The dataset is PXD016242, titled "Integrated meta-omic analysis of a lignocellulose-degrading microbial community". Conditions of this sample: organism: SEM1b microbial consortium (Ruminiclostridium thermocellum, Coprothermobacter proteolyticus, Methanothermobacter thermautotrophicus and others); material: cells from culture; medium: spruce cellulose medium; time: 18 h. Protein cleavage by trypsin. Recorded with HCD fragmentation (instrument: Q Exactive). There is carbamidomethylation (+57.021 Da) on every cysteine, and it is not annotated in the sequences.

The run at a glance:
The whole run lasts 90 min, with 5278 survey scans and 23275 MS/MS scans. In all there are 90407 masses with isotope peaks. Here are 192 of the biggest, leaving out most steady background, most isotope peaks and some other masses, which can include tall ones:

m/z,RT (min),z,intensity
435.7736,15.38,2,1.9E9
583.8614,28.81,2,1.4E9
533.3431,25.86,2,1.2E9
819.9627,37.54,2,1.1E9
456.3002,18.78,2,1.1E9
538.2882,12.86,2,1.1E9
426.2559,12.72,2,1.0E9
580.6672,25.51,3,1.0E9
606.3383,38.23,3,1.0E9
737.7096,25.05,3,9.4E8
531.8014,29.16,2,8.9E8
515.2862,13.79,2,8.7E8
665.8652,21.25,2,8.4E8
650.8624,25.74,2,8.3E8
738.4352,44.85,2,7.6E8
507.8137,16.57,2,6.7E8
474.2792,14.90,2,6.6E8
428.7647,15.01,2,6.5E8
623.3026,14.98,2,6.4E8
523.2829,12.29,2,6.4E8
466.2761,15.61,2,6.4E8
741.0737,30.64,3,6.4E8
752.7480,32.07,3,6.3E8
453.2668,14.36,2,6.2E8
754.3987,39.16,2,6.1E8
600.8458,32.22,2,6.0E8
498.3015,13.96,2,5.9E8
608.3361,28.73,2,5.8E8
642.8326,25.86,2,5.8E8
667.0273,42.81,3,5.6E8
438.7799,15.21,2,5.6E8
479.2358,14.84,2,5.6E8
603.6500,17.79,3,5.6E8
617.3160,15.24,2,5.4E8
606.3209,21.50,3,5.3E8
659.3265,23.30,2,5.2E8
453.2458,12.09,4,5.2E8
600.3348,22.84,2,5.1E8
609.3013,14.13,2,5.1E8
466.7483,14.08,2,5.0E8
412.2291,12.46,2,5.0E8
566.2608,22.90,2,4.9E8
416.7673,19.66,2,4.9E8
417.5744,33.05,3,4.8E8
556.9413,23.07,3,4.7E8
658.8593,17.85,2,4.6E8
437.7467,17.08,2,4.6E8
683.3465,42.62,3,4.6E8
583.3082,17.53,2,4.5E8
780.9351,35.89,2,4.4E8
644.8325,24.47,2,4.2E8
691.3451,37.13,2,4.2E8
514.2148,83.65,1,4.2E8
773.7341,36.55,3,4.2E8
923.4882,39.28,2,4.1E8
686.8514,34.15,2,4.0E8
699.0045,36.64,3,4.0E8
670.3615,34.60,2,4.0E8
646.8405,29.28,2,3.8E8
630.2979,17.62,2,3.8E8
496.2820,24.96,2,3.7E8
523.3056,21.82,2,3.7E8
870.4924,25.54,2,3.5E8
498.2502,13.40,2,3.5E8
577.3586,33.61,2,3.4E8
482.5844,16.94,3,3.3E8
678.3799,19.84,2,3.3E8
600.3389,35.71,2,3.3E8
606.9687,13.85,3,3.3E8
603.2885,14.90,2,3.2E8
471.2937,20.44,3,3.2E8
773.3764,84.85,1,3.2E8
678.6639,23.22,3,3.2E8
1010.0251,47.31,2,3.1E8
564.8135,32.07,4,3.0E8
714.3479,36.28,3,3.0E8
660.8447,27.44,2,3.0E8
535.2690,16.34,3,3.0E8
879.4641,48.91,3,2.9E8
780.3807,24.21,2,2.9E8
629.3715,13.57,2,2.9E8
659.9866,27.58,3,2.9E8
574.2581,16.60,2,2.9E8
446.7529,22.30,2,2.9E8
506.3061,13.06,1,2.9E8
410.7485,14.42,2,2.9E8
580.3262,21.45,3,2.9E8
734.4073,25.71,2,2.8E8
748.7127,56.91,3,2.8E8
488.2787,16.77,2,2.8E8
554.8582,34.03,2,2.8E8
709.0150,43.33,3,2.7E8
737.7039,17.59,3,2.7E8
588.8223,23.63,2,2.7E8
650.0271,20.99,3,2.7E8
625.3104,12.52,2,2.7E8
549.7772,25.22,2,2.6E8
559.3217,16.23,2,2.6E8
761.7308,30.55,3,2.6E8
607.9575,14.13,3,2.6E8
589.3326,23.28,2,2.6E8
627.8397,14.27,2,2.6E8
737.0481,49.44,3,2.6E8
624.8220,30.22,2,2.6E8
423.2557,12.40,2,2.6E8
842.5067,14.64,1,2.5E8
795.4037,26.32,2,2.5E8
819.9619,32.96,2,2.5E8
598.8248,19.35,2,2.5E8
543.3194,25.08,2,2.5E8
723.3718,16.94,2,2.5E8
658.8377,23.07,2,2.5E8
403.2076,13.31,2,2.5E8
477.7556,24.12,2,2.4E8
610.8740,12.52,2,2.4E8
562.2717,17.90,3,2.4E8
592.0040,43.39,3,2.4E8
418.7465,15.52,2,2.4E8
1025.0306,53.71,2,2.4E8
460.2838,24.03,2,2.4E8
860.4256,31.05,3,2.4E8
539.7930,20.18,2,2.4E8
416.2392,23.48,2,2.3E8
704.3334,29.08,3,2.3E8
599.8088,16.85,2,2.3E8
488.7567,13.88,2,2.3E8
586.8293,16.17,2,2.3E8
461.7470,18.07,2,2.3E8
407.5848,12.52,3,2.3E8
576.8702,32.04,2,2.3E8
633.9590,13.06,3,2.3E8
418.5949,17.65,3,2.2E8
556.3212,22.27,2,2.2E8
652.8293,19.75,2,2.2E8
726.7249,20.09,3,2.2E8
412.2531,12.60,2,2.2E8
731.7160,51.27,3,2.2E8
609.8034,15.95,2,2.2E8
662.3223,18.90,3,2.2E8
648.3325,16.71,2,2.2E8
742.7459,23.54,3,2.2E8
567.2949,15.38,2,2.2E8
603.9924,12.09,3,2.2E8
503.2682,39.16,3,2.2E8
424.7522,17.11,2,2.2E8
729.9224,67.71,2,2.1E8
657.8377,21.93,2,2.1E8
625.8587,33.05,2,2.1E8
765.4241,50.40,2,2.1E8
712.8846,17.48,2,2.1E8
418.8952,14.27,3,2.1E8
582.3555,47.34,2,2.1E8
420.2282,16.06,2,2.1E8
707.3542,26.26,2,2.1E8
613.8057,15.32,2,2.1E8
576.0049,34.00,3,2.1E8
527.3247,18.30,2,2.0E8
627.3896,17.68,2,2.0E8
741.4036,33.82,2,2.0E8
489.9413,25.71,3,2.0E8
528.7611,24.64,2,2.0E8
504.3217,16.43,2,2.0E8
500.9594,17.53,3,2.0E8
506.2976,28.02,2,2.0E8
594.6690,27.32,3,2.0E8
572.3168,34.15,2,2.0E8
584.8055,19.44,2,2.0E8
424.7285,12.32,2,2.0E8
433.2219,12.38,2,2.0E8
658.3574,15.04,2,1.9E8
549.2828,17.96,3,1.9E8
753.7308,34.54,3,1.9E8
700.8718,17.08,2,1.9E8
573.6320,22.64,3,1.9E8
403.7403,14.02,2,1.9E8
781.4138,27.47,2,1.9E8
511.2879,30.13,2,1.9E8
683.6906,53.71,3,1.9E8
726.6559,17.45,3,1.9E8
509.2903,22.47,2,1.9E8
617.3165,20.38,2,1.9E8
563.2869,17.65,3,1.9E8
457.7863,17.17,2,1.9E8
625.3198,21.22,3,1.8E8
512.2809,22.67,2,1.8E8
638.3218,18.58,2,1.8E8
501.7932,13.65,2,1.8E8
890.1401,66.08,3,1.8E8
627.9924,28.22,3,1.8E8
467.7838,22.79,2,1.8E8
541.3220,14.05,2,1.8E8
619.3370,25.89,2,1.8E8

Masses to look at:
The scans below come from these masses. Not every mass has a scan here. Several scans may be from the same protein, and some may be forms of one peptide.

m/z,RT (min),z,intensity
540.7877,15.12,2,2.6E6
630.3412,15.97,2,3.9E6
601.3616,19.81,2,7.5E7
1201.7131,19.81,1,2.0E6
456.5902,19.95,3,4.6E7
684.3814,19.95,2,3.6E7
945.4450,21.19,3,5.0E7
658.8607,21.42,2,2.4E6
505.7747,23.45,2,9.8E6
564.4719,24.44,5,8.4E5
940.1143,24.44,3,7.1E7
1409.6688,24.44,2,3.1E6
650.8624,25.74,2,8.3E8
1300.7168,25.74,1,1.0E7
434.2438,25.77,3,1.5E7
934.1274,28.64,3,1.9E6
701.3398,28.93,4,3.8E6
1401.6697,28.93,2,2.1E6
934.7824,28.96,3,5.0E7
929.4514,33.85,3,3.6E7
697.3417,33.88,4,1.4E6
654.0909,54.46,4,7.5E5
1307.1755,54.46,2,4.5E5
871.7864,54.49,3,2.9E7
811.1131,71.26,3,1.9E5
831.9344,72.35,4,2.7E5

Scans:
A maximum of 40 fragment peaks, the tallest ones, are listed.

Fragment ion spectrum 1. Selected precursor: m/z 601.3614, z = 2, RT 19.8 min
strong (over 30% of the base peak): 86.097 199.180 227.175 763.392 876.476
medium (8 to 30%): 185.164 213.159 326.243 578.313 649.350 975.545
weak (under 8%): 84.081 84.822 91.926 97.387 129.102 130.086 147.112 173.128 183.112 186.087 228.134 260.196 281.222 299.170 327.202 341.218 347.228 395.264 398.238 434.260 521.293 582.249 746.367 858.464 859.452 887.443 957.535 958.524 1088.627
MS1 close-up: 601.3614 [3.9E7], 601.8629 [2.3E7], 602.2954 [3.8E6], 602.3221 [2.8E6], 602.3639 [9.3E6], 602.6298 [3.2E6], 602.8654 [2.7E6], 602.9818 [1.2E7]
Call: ILVLNAGSSSLK - high, 99%
From: Acetate kinase (ackA, B5Y7W0, Coprothermobacter proteolyticus)
Fragment annotation:
84.081	K-NH3 immonium
86.097	L/I immonium
129.102	y1-H2O
130.086	y1-NH3
147.112	y1
185.164	internal LV-CO
186.087	internal NA
199.180	a2
213.159	internal LV
227.175	b2
228.134	internal LN
260.196	y2
299.170	internal LNA
326.243	b3
327.202	internal VLN
347.228	y3
398.238	internal VLNA
434.260	y4
521.293	y5
578.313	y6
649.350	y7
746.367	y8-NH3
763.392	y8
858.464	y9-H2O
859.452	y9-NH3
876.476	y9
957.535	y10-H2O
958.524	y10-NH3
975.545	y10
1088.627	y11

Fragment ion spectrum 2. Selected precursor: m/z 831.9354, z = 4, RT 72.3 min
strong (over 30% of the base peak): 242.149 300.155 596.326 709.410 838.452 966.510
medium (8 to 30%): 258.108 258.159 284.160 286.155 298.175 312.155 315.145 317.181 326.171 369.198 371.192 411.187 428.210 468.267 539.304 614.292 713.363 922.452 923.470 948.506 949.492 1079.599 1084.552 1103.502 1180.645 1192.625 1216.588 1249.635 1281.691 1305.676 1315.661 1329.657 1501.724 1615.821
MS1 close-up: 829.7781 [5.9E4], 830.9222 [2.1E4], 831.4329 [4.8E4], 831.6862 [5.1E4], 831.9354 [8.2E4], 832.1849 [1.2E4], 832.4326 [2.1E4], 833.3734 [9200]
Call: DALQWVLN[+0.9840]TLTSHEYGVITTLQEIGAVGHR isolated at M+2 - medium, 75%; DALQWVLNTLTSHEYGVITTLQEIGAVGHR isolated at M+3 - very low, 15%
From: Acetate kinase (ackA, B5Y7W0, Coprothermobacter proteolyticus)
Fragment annotation for the leading candidate:
242.149	internal LQ
258.108	internal QE
258.159	internal WV-CO
286.155	internal WV
300.155	b3
315.145	internal QW
369.198	y3
371.192	internal LQE
411.187	b4-NH3
428.210	b4
468.267	y4
539.304	y5
596.326	y6
614.292	b5
709.410	y7
713.363	b6
838.452	y8
948.506	y9-H2O
949.492	y9-NH3
966.510	y9
1079.599	y10
1084.552	y20^2
1180.645	y11
1281.691	y12
1305.676	y24^2

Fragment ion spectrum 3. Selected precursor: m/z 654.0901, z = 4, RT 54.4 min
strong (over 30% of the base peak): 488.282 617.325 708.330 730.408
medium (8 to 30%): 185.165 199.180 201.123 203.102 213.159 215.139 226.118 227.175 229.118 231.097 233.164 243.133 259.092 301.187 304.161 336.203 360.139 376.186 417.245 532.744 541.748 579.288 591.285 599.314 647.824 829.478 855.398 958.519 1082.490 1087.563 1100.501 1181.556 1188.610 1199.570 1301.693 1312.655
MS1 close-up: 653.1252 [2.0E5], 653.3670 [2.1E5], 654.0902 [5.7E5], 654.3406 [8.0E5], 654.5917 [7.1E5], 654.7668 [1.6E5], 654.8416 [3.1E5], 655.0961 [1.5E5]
Call: VVHGGEEFTGSVLITEEVIEALER - high, 99%
From: Acetate kinase (ackA, B5Y7W0, Coprothermobacter proteolyticus)
Fragment annotation:
185.165	internal VL-CO
199.180	internal LI-CO
201.123	internal EV-CO
203.102	internal TE-CO
213.159	internal VL
215.139	internal IT
227.175	internal LI
229.118	internal EV
231.097	internal TE
243.133	internal IE
259.092	internal EE
304.161	y2
336.203	b3
360.139	internal TEE
417.245	y3
488.282	y4
541.748	b11-H2O^2
579.288	b6
591.285	b12-H2O^2
599.314	y5-H2O
617.325	y5
647.824	b13-H2O^2
708.330	b7
730.408	y6
829.478	y7
855.398	b8
958.519	y8
1082.490	b11-H2O
1087.563	y9
1100.501	b11
1181.556	b12-H2O
1188.610	y10
1199.570	b12
1301.693	y11
1312.655	b13

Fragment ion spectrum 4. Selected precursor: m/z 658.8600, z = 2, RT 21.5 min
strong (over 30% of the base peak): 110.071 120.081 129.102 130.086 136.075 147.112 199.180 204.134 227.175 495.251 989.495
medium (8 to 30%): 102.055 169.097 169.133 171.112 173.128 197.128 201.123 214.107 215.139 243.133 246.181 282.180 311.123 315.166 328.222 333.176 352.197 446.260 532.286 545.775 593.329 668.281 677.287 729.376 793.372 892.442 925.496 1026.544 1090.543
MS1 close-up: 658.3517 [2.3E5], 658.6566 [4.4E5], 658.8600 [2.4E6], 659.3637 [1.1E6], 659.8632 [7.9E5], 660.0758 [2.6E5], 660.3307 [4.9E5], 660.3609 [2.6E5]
Call: LITPVAM[+15.9949]EEGLK - high, 99%
From: Elongation factor Tu (tuf, A3DJ00, Acetivibrio thermocellus)
Fragment annotation:
102.055	E immonium
129.102	y1-H2O
130.086	y1-NH3
147.112	y1
169.133	internal PV-CO
171.112	internal VA
197.128	internal PV
199.180	a2
215.139	internal IT
227.175	b2
328.222	b3
446.260	y4
495.251	y9^2
545.775	y10^2
729.376	y7-CH4SO
793.372	y7
892.442	y8
925.496	y9-CH4SO
989.495	y9
1026.544	y10-CH4SO
1090.543	y10

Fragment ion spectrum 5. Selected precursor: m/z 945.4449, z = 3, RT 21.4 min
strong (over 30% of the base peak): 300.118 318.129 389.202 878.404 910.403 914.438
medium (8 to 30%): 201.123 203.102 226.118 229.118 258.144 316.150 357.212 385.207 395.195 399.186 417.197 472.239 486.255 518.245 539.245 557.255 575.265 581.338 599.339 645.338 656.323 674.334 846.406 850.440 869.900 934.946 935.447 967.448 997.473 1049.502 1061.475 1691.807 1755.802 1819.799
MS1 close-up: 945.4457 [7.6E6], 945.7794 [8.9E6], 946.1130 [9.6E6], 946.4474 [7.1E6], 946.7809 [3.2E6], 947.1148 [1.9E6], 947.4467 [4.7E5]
Call: TTDVTGVVELPQGTEMVM[+31.9898]PGDHITM[+15.9949]K - very low, 30%; TTDVTGVVELPQGTEM[+31.9898]VMPGDHITM[+15.9949]K - very low, 5%; none of these - medium, 65%
From: Elongation factor Tu (tuf, A3DJ00, Acetivibrio thermocellus), if the peptide is right
Fragment annotation for the leading candidate:
201.123	internal VT
203.102	b2
226.118	internal PQ
229.118	internal VE
258.144	internal VTG
300.118	b3-H2O
316.150	internal TDV
318.129	b3
357.212	internal VTGV
385.207	internal GVVE
389.202	a4
395.195	y3
399.186	b4-H2O
417.197	b4
518.245	b5
557.255	b6-H2O
575.265	b6
581.338	y5-CH4SO
645.338	y5
656.323	b7-H2O
674.334	b7
850.440	y8-CH4SO
878.404	y16-CH4SO^2
910.403	y16^2
914.438	y8
1755.802	y16-CH4SO
1819.799	y16

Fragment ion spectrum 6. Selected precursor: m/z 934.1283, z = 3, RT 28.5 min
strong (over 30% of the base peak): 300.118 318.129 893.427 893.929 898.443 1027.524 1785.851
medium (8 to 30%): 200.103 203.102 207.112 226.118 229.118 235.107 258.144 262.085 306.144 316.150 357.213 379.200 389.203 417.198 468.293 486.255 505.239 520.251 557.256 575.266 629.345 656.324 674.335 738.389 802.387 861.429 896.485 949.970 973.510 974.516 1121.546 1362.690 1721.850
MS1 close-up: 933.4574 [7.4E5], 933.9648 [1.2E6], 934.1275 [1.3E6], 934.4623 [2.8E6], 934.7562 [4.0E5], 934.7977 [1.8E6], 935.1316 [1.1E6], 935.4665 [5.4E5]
Call: TTDVTGVVELPQGTE[+14.0157]MVMPGDHITMK - very low, 30%; none of these - medium, 70%
From: Elongation factor Tu (tuf, A3DJ00, Acetivibrio thermocellus), if the peptide is right
Fragment annotation:
203.102	b2
226.118	internal PQ
229.118	internal VE
258.144	internal VTG
300.118	b3-H2O
316.150	internal TDV
318.129	b3
357.213	internal VTGV
379.200	y3
389.203	a4
417.198	b4
520.251	internal PGDHI
557.256	b6-H2O
575.266	b6
629.345	y5
656.324	b7-H2O
674.335	b7
893.427	y16^2
893.929	y16^2 iso1
898.443	y8
949.970	y17^2

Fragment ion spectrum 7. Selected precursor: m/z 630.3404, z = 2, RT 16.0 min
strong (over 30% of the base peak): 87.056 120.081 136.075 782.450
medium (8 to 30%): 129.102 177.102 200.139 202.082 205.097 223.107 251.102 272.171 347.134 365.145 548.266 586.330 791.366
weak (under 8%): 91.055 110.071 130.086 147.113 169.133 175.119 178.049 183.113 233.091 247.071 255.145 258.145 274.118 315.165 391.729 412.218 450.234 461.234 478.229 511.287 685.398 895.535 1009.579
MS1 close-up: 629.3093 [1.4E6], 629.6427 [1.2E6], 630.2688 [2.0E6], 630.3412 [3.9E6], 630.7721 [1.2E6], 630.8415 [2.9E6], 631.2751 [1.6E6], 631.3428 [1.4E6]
Call: YSNLPVSQVPR - high, 99%
From: Carboxyl-terminal protease (Cthe_1857, A3DGJ9, Acetivibrio thermocellus)
Fragment annotation:
87.056	N immonium
136.075	Y immonium
175.119	y1
202.082	internal SN
223.107	a2
233.091	b2-H2O
251.102	b2
255.145	y2-NH3
272.171	y2
315.165	internal SNL
347.134	b3-H2O
365.145	b3
391.729	y7^2
412.218	internal SNLP
450.234	a4
478.229	b4
511.287	internal PVSQV
586.330	y5
685.398	y6
782.450	y7
895.535	y8
1009.579	y9

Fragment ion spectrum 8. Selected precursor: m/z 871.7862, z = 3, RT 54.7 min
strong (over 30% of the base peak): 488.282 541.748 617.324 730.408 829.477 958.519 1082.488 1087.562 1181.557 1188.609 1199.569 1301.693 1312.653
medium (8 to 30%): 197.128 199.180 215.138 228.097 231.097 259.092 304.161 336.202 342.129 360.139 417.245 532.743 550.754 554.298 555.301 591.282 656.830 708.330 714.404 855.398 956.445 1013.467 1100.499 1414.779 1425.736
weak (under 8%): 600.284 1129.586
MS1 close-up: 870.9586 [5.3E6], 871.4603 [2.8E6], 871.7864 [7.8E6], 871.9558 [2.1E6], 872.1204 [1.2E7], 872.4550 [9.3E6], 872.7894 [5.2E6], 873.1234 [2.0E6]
The same neutral mass as scan 3, at another charge and at about the same time. Shared peaks include that scan's y4, y5, y6, y7, y8, y9, y10 and y11.
Call: VVHGGEEFTGSVLITEEVIEALER - high, 99%
From: Acetate kinase (ackA, B5Y7W0, Coprothermobacter proteolyticus)
Fragment annotation:
197.128	internal IT-H2O
215.138	internal IT
231.097	internal TE
259.092	internal EE
304.161	y2
336.202	b3
342.129	internal TEE-H2O
360.139	internal TEE
417.245	y3
488.282	y4
541.748	b11-H2O^2
550.754	b11^2
591.282	b12-H2O^2
600.284	b12^2
617.324	y5
656.830	b13^2
708.330	b7
730.408	y6
829.477	y7
855.398	b8
956.445	b9
958.519	y8
1013.467	b10
1082.488	b11-H2O
1087.562	y9
1100.499	b11
1181.557	b12-H2O
1188.609	y10
1199.569	b12
1301.693	y11
1312.653	b13
1414.779	y12
1425.736	b14

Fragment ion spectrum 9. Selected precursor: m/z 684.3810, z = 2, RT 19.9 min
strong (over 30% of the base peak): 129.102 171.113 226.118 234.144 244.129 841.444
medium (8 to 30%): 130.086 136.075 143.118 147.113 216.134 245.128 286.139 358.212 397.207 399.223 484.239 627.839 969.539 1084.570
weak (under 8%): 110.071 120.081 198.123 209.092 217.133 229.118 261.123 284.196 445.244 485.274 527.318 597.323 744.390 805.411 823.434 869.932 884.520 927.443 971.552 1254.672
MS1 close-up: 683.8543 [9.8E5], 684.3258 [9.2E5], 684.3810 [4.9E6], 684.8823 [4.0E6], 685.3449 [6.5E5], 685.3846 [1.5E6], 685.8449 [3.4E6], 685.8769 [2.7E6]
Call: IGLDKPFLSYSK - high, 99%
From: Acetate kinase (ackA, B5Y7W0, Coprothermobacter proteolyticus)
Fragment annotation:
120.081	F immonium
129.102	y1-H2O
130.086	y1-NH3
136.075	Y immonium
143.118	a2
147.113	y1
171.113	b2
216.134	y2-H2O
217.133	internal PF-CO
229.118	internal LD
234.144	y2
244.129	internal DK
245.128	internal PF
284.196	b3
286.139	internal GLD
358.212	internal PFL
397.207	y3
399.223	b4
445.244	internal PFLS
484.239	y4
485.274	y8^2
527.318	b5
597.323	y5
627.839	y11^2
744.390	y6
823.434	y7-H2O
841.444	y7
884.520	b8
969.539	y8
971.552	b9
1084.570	y9
1254.672	y11

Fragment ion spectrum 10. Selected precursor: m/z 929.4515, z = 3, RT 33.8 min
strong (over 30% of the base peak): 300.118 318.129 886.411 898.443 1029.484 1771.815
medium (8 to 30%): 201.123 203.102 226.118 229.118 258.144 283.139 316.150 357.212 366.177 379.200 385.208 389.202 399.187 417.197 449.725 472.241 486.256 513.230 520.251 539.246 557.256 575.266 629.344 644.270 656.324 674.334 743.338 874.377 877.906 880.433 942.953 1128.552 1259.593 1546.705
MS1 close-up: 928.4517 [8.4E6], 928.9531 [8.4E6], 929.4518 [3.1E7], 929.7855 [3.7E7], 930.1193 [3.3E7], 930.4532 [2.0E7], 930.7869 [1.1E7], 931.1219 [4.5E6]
Call: TTDVTGVVELPQGTEMVMPGDHITMK - high, 99%
From: Elongation factor Tu (tuf, A3DJ00, Acetivibrio thermocellus)
Fragment annotation:
201.123	internal VT
203.102	b2
226.118	internal PQ
229.118	internal VE
258.144	internal VTG
283.139	internal PQG
300.118	b3-H2O
316.150	internal TDV
318.129	b3
357.212	internal VTGV
366.177	internal DHI
379.200	y3
385.208	internal GVVE
389.202	a4
399.187	b4-H2O
417.197	b4
449.725	y8^2
513.230	internal PQGTE
520.251	internal PGDHI
557.256	b6-H2O
575.266	b6
629.344	y5
644.270	internal PQGTEM
656.324	b7-H2O
674.334	b7
877.906	y16-NH3^2
880.433	y8-H2O
886.411	y16^2
898.443	y8
942.953	y17^2
1029.484	y9
1128.552	y10
1259.593	y11
1546.705	y14
1771.815	y16

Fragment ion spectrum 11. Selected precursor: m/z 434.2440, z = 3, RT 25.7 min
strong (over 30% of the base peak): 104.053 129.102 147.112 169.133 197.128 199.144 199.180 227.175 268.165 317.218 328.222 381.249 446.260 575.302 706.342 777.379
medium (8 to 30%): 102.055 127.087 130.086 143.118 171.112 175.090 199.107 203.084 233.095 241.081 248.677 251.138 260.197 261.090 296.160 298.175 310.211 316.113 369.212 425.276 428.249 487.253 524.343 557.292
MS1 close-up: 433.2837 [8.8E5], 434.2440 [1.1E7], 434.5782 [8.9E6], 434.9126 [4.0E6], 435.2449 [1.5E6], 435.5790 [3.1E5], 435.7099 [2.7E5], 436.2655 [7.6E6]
Compared with scan 4, this peptide measures about 16.00 Da lighter. Recurring here: that scan's b2, b3, y1 and y4. Moved by the same mass, divided by the ion's charge: scan 4's y7 to 777.379, y9^2 to 487.253.
Call: LITPVAMEEGLK - high, 99%
From: Elongation factor Tu (tuf, A3DJ00, Acetivibrio thermocellus)
Fragment annotation:
102.055	E immonium
104.053	M immonium
129.102	y1-H2O
130.086	y1-NH3
143.118	internal VA-CO
147.112	y1
169.133	internal PV-CO
171.112	internal VA
175.090	internal AM-CO
197.128	internal PV
199.107	internal TP
199.180	a2
203.084	internal AM
227.175	b2
233.095	internal ME-CO
260.197	y2
261.090	internal ME
268.165	internal PVA
298.175	internal TPV
310.211	b3-H2O
316.113	internal EEG
317.218	y3
328.222	b3
369.212	internal TPVA
425.276	b4
428.249	y4-H2O
446.260	y4
487.253	y9^2
524.343	b5
557.292	y5-H2O
575.302	y5
706.342	y6
777.379	y7

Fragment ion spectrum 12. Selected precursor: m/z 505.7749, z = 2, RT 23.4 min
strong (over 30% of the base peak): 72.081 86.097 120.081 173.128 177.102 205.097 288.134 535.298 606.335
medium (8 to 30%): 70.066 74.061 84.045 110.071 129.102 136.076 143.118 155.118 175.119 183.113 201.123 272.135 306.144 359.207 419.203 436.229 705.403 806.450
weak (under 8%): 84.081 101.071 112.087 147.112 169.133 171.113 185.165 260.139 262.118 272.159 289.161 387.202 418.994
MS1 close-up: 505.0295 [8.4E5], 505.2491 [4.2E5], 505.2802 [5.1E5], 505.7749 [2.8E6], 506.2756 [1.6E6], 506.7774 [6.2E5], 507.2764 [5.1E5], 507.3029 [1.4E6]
Call: GFTVAVFNR - high, 99%
From: 6-phosphogluconate dehydrogenase, decarboxylating (gnd, L7VV64, Thermoclostridium stercorarium)
Fragment annotation:
72.081	V immonium
74.061	T immonium
112.087	R-NH3 immonium
120.081	F immonium
143.118	internal VA-CO
171.113	internal VA
173.128	internal TV-CO
175.119	y1
177.102	a2
183.113	internal TV-H2O
201.123	internal TV
205.097	b2
262.118	internal FN
272.135	y2-NH3
272.159	internal TVA
288.134	b3-H2O
289.161	y2
306.144	b3
387.202	b4-H2O
419.203	y3-NH3
436.229	y3
535.298	y4
606.335	y5
705.403	y6
806.450	y7

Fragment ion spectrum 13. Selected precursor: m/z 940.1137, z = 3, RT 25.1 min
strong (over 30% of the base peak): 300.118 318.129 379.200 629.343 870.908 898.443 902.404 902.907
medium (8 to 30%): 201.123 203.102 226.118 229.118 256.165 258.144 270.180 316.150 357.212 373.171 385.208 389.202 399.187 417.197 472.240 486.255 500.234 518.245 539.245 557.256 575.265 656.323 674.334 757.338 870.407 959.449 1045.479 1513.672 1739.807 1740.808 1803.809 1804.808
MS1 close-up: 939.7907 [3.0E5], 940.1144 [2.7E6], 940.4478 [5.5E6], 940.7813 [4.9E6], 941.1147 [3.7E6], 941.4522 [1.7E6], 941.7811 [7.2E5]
Relative to scan 10, the neutral mass is about 31.99 Da heavier. Shared peaks include scan 10's b2, b3, b4, b6, b7, y3, y5 and y8. Shifted by that mass, divided by the ion's charge: that scan's y16 to 1803.809, y16^2 to 902.404.
Call: TTDVTGVVELPQGTEM[+15.9949]VM[+15.9949]PGDHITMK - fairly high, 90%
From: Elongation factor Tu (tuf, A3DJ00, Acetivibrio thermocellus)
Fragment annotation:
201.123	internal VT
203.102	b2
226.118	internal PQ
229.118	internal VE
256.165	internal GVV
258.144	internal VTG
300.118	b3-H2O
316.150	internal TDV
318.129	b3
357.212	internal VTGV
373.171	internal DVTG
379.200	y3
385.208	internal GVVE
389.202	a4
399.187	b4-H2O
417.197	b4
500.234	b5-H2O
518.245	b5
557.256	b6-H2O
575.265	b6
629.343	y5
656.323	b7-H2O
674.334	b7
870.407	y16-CH4SO^2
870.908	y16-CH4SO^2 iso1
898.443	y8
902.404	y16^2
902.907	y16^2 iso1
1045.479	y9
1739.807	y16-CH4SO
1740.808	y16-CH4SO iso1
1803.809	y16
1804.808	y16 iso1

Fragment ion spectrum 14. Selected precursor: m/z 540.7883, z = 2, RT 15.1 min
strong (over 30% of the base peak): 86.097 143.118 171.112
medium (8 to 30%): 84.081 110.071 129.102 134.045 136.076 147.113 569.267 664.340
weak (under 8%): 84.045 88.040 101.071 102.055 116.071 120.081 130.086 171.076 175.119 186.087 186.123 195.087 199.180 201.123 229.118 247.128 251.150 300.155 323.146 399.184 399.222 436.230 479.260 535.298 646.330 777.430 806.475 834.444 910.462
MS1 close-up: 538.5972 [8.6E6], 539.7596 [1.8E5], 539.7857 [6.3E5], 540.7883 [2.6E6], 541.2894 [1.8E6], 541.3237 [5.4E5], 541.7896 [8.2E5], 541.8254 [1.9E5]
Call: AVEVIHGQID - high, 99%
From: Carboxyl-terminal protease (Cthe_1857, A3DGJ9, Acetivibrio thermocellus)
Fragment annotation:
84.045	E-H2O immonium
86.097	L/I immonium
88.040	D immonium
101.071	Q immonium
102.055	E immonium
110.071	H immonium
134.045	y1
143.118	a2
171.112	b2
186.087	internal GQ
195.087	internal HG
229.118	y2-H2O
247.128	y2
251.150	internal IH
300.155	b3
323.146	internal HGQ
399.222	b4
436.230	internal IHGQ
479.260	internal EVIH
569.267	y5
664.340	y6-H2O
834.444	b8
910.462	y8

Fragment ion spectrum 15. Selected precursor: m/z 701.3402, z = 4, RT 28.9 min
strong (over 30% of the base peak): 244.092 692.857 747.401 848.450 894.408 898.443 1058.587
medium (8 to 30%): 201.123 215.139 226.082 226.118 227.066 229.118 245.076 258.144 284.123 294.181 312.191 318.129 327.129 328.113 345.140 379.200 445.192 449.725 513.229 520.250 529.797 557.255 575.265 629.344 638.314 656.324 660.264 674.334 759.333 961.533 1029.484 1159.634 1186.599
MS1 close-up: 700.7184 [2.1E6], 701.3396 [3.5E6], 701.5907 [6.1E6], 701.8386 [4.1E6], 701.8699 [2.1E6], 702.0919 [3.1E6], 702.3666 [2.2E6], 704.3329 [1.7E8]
Relative to scan 13, the neutral mass is about 15.99 Da lighter. The peaks in common include that scan's b3, b6, b7, y3, y5 and y8. Moved by the same mass, divided by the ion's charge: that scan's y9 to 1029.484, y16^2 to 894.408.
Call: TTDVTGVVELPQGTEM[+15.9949]VMPGDHITMK - fairly high, 85%; none of these - very low, 15%
From: Elongation factor Tu (tuf, A3DJ00, Acetivibrio thermocellus)
Fragment annotation:
258.144	internal VTG
318.129	b3
379.200	y3
449.725	y8^2
513.229	internal PQGTE
520.250	internal PGDHI
557.255	b6-H2O
575.265	b6
629.344	y5
656.324	b7-H2O
660.264	internal PQGTEM[+15.9949]
674.334	b7
894.408	y16^2
898.443	y8
1029.484	y9

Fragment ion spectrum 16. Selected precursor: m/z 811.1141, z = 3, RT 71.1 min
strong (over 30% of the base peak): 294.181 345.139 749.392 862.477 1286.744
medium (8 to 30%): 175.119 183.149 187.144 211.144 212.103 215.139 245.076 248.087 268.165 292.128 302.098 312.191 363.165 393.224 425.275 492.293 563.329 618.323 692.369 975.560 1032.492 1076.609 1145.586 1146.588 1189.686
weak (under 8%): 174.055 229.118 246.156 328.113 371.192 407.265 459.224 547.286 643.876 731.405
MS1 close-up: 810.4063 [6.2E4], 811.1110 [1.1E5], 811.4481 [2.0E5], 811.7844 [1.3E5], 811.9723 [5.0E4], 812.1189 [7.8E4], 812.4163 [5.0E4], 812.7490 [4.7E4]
Call: W[+3.9949]TAIAALDEGIPLTLIGEAVFAR - fairly high, 90%
From: 6-phosphogluconate dehydrogenase, decarboxylating (gnd, L7VV64, Thermoclostridium stercorarium)
Fragment annotation:
175.119	y1
183.149	internal IP-CO
187.144	internal LT-CO
211.144	internal IP
215.139	internal LT
229.118	internal LD
245.076	internal DE
246.156	y2
268.165	internal GIP
292.128	b2
294.181	internal PLT-H2O
302.098	internal DEG
312.191	internal PLT
363.165	b3
371.192	internal AALD
393.224	y3
425.275	internal IPLT
492.293	y4
547.286	b5
563.329	y5
618.323	b6
643.876	y12^2
692.369	y6
731.405	b7
749.392	y7
862.477	y8
975.560	y9
1032.492	b10
1076.609	y10
1145.586	b11
1146.588	b11 iso1
1189.686	y11
1286.744	y12

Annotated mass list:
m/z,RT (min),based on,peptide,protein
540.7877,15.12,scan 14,AVEVIHGQID,Carboxyl-terminal protease (A3DGJ9)
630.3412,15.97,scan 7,YSNLPVSQVPR,Carboxyl-terminal protease (A3DGJ9)
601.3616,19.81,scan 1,ILVLNAGSSSLK,ackA
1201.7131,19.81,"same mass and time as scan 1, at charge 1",ILVLNAGSSSLK,ackA
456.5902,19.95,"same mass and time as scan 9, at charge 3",IGLDKPFLSYSK,ackA
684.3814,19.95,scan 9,IGLDKPFLSYSK,ackA
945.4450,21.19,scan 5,TTDVTGVVELPQGTEMVM[+31.9898]PGDHITM[+15.9949]K (only a guess),"tuf, if the peptide is right"
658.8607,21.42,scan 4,LITPVAM[+15.9949]EEGLK,tuf
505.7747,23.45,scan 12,GFTVAVFNR,gnd
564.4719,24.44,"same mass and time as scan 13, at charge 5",TTDVTGVVELPQGTEM[+15.9949]VM[+15.9949]PGDHITMK,tuf
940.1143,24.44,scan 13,TTDVTGVVELPQGTEM[+15.9949]VM[+15.9949]PGDHITMK,tuf
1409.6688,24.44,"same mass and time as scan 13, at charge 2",TTDVTGVVELPQGTEM[+15.9949]VM[+15.9949]PGDHITMK,tuf
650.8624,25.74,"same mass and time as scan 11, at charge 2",LITPVAMEEGLK,tuf
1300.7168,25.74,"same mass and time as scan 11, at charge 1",LITPVAMEEGLK,tuf
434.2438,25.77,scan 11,LITPVAMEEGLK,tuf
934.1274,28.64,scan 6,TTDVTGVVELPQGTE[+14.0157]MVMPGDHITMK (only a guess),"tuf, if the peptide is right"
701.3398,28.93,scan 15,TTDVTGVVELPQGTEM[+15.9949]VMPGDHITMK,tuf
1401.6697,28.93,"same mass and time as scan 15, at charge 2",TTDVTGVVELPQGTEM[+15.9949]VMPGDHITMK,tuf
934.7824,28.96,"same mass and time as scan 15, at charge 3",TTDVTGVVELPQGTEM[+15.9949]VMPGDHITMK,tuf
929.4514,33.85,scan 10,TTDVTGVVELPQGTEMVMPGDHITMK,tuf
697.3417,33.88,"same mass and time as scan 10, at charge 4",TTDVTGVVELPQGTEMVMPGDHITMK,tuf
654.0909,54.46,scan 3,VVHGGEEFTGSVLITEEVIEALER,ackA
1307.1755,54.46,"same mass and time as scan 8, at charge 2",VVHGGEEFTGSVLITEEVIEALER,ackA
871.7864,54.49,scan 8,VVHGGEEFTGSVLITEEVIEALER,ackA
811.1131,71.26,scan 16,W[+3.9949]TAIAALDEGIPLTLIGEAVFAR,gnd
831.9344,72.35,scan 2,DALQWVLN[+0.9840]TLTSHEYGVITTLQEIGAVGHR isolated at M+2 (uncertain),ackA

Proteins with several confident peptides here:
- Scans 1, 2, 3, 8 and 9: 4 peptides of Acetate kinase (ackA, B5Y7W0, Coprothermobacter proteolyticus). These scans cover residues 3-14, 34-45 and 62-115 of its 400 residues.
- Scans 4, 10, 11, 13 and 15: 2 peptides of Elongation factor Tu (tuf, A3DJ00, Acetivibrio thermocellus). These scans cover residues 341-366 and 369-380 of its 400 residues. Scans 5 and 6 may belong here too.
- Scans 7 and 14: 2 peptides of Carboxyl-terminal protease (Cthe_1857, A3DGJ9, Acetivibrio thermocellus). These scans cover residues 401-411 and 420-429 of its 429 residues.
- Scans 12 and 16: 2 peptides of 6-phosphogluconate dehydrogenase, decarboxylating (gnd, L7VV64, Thermoclostridium stercorarium). These scans cover residues 26-34 and 266-288 of its 483 residues.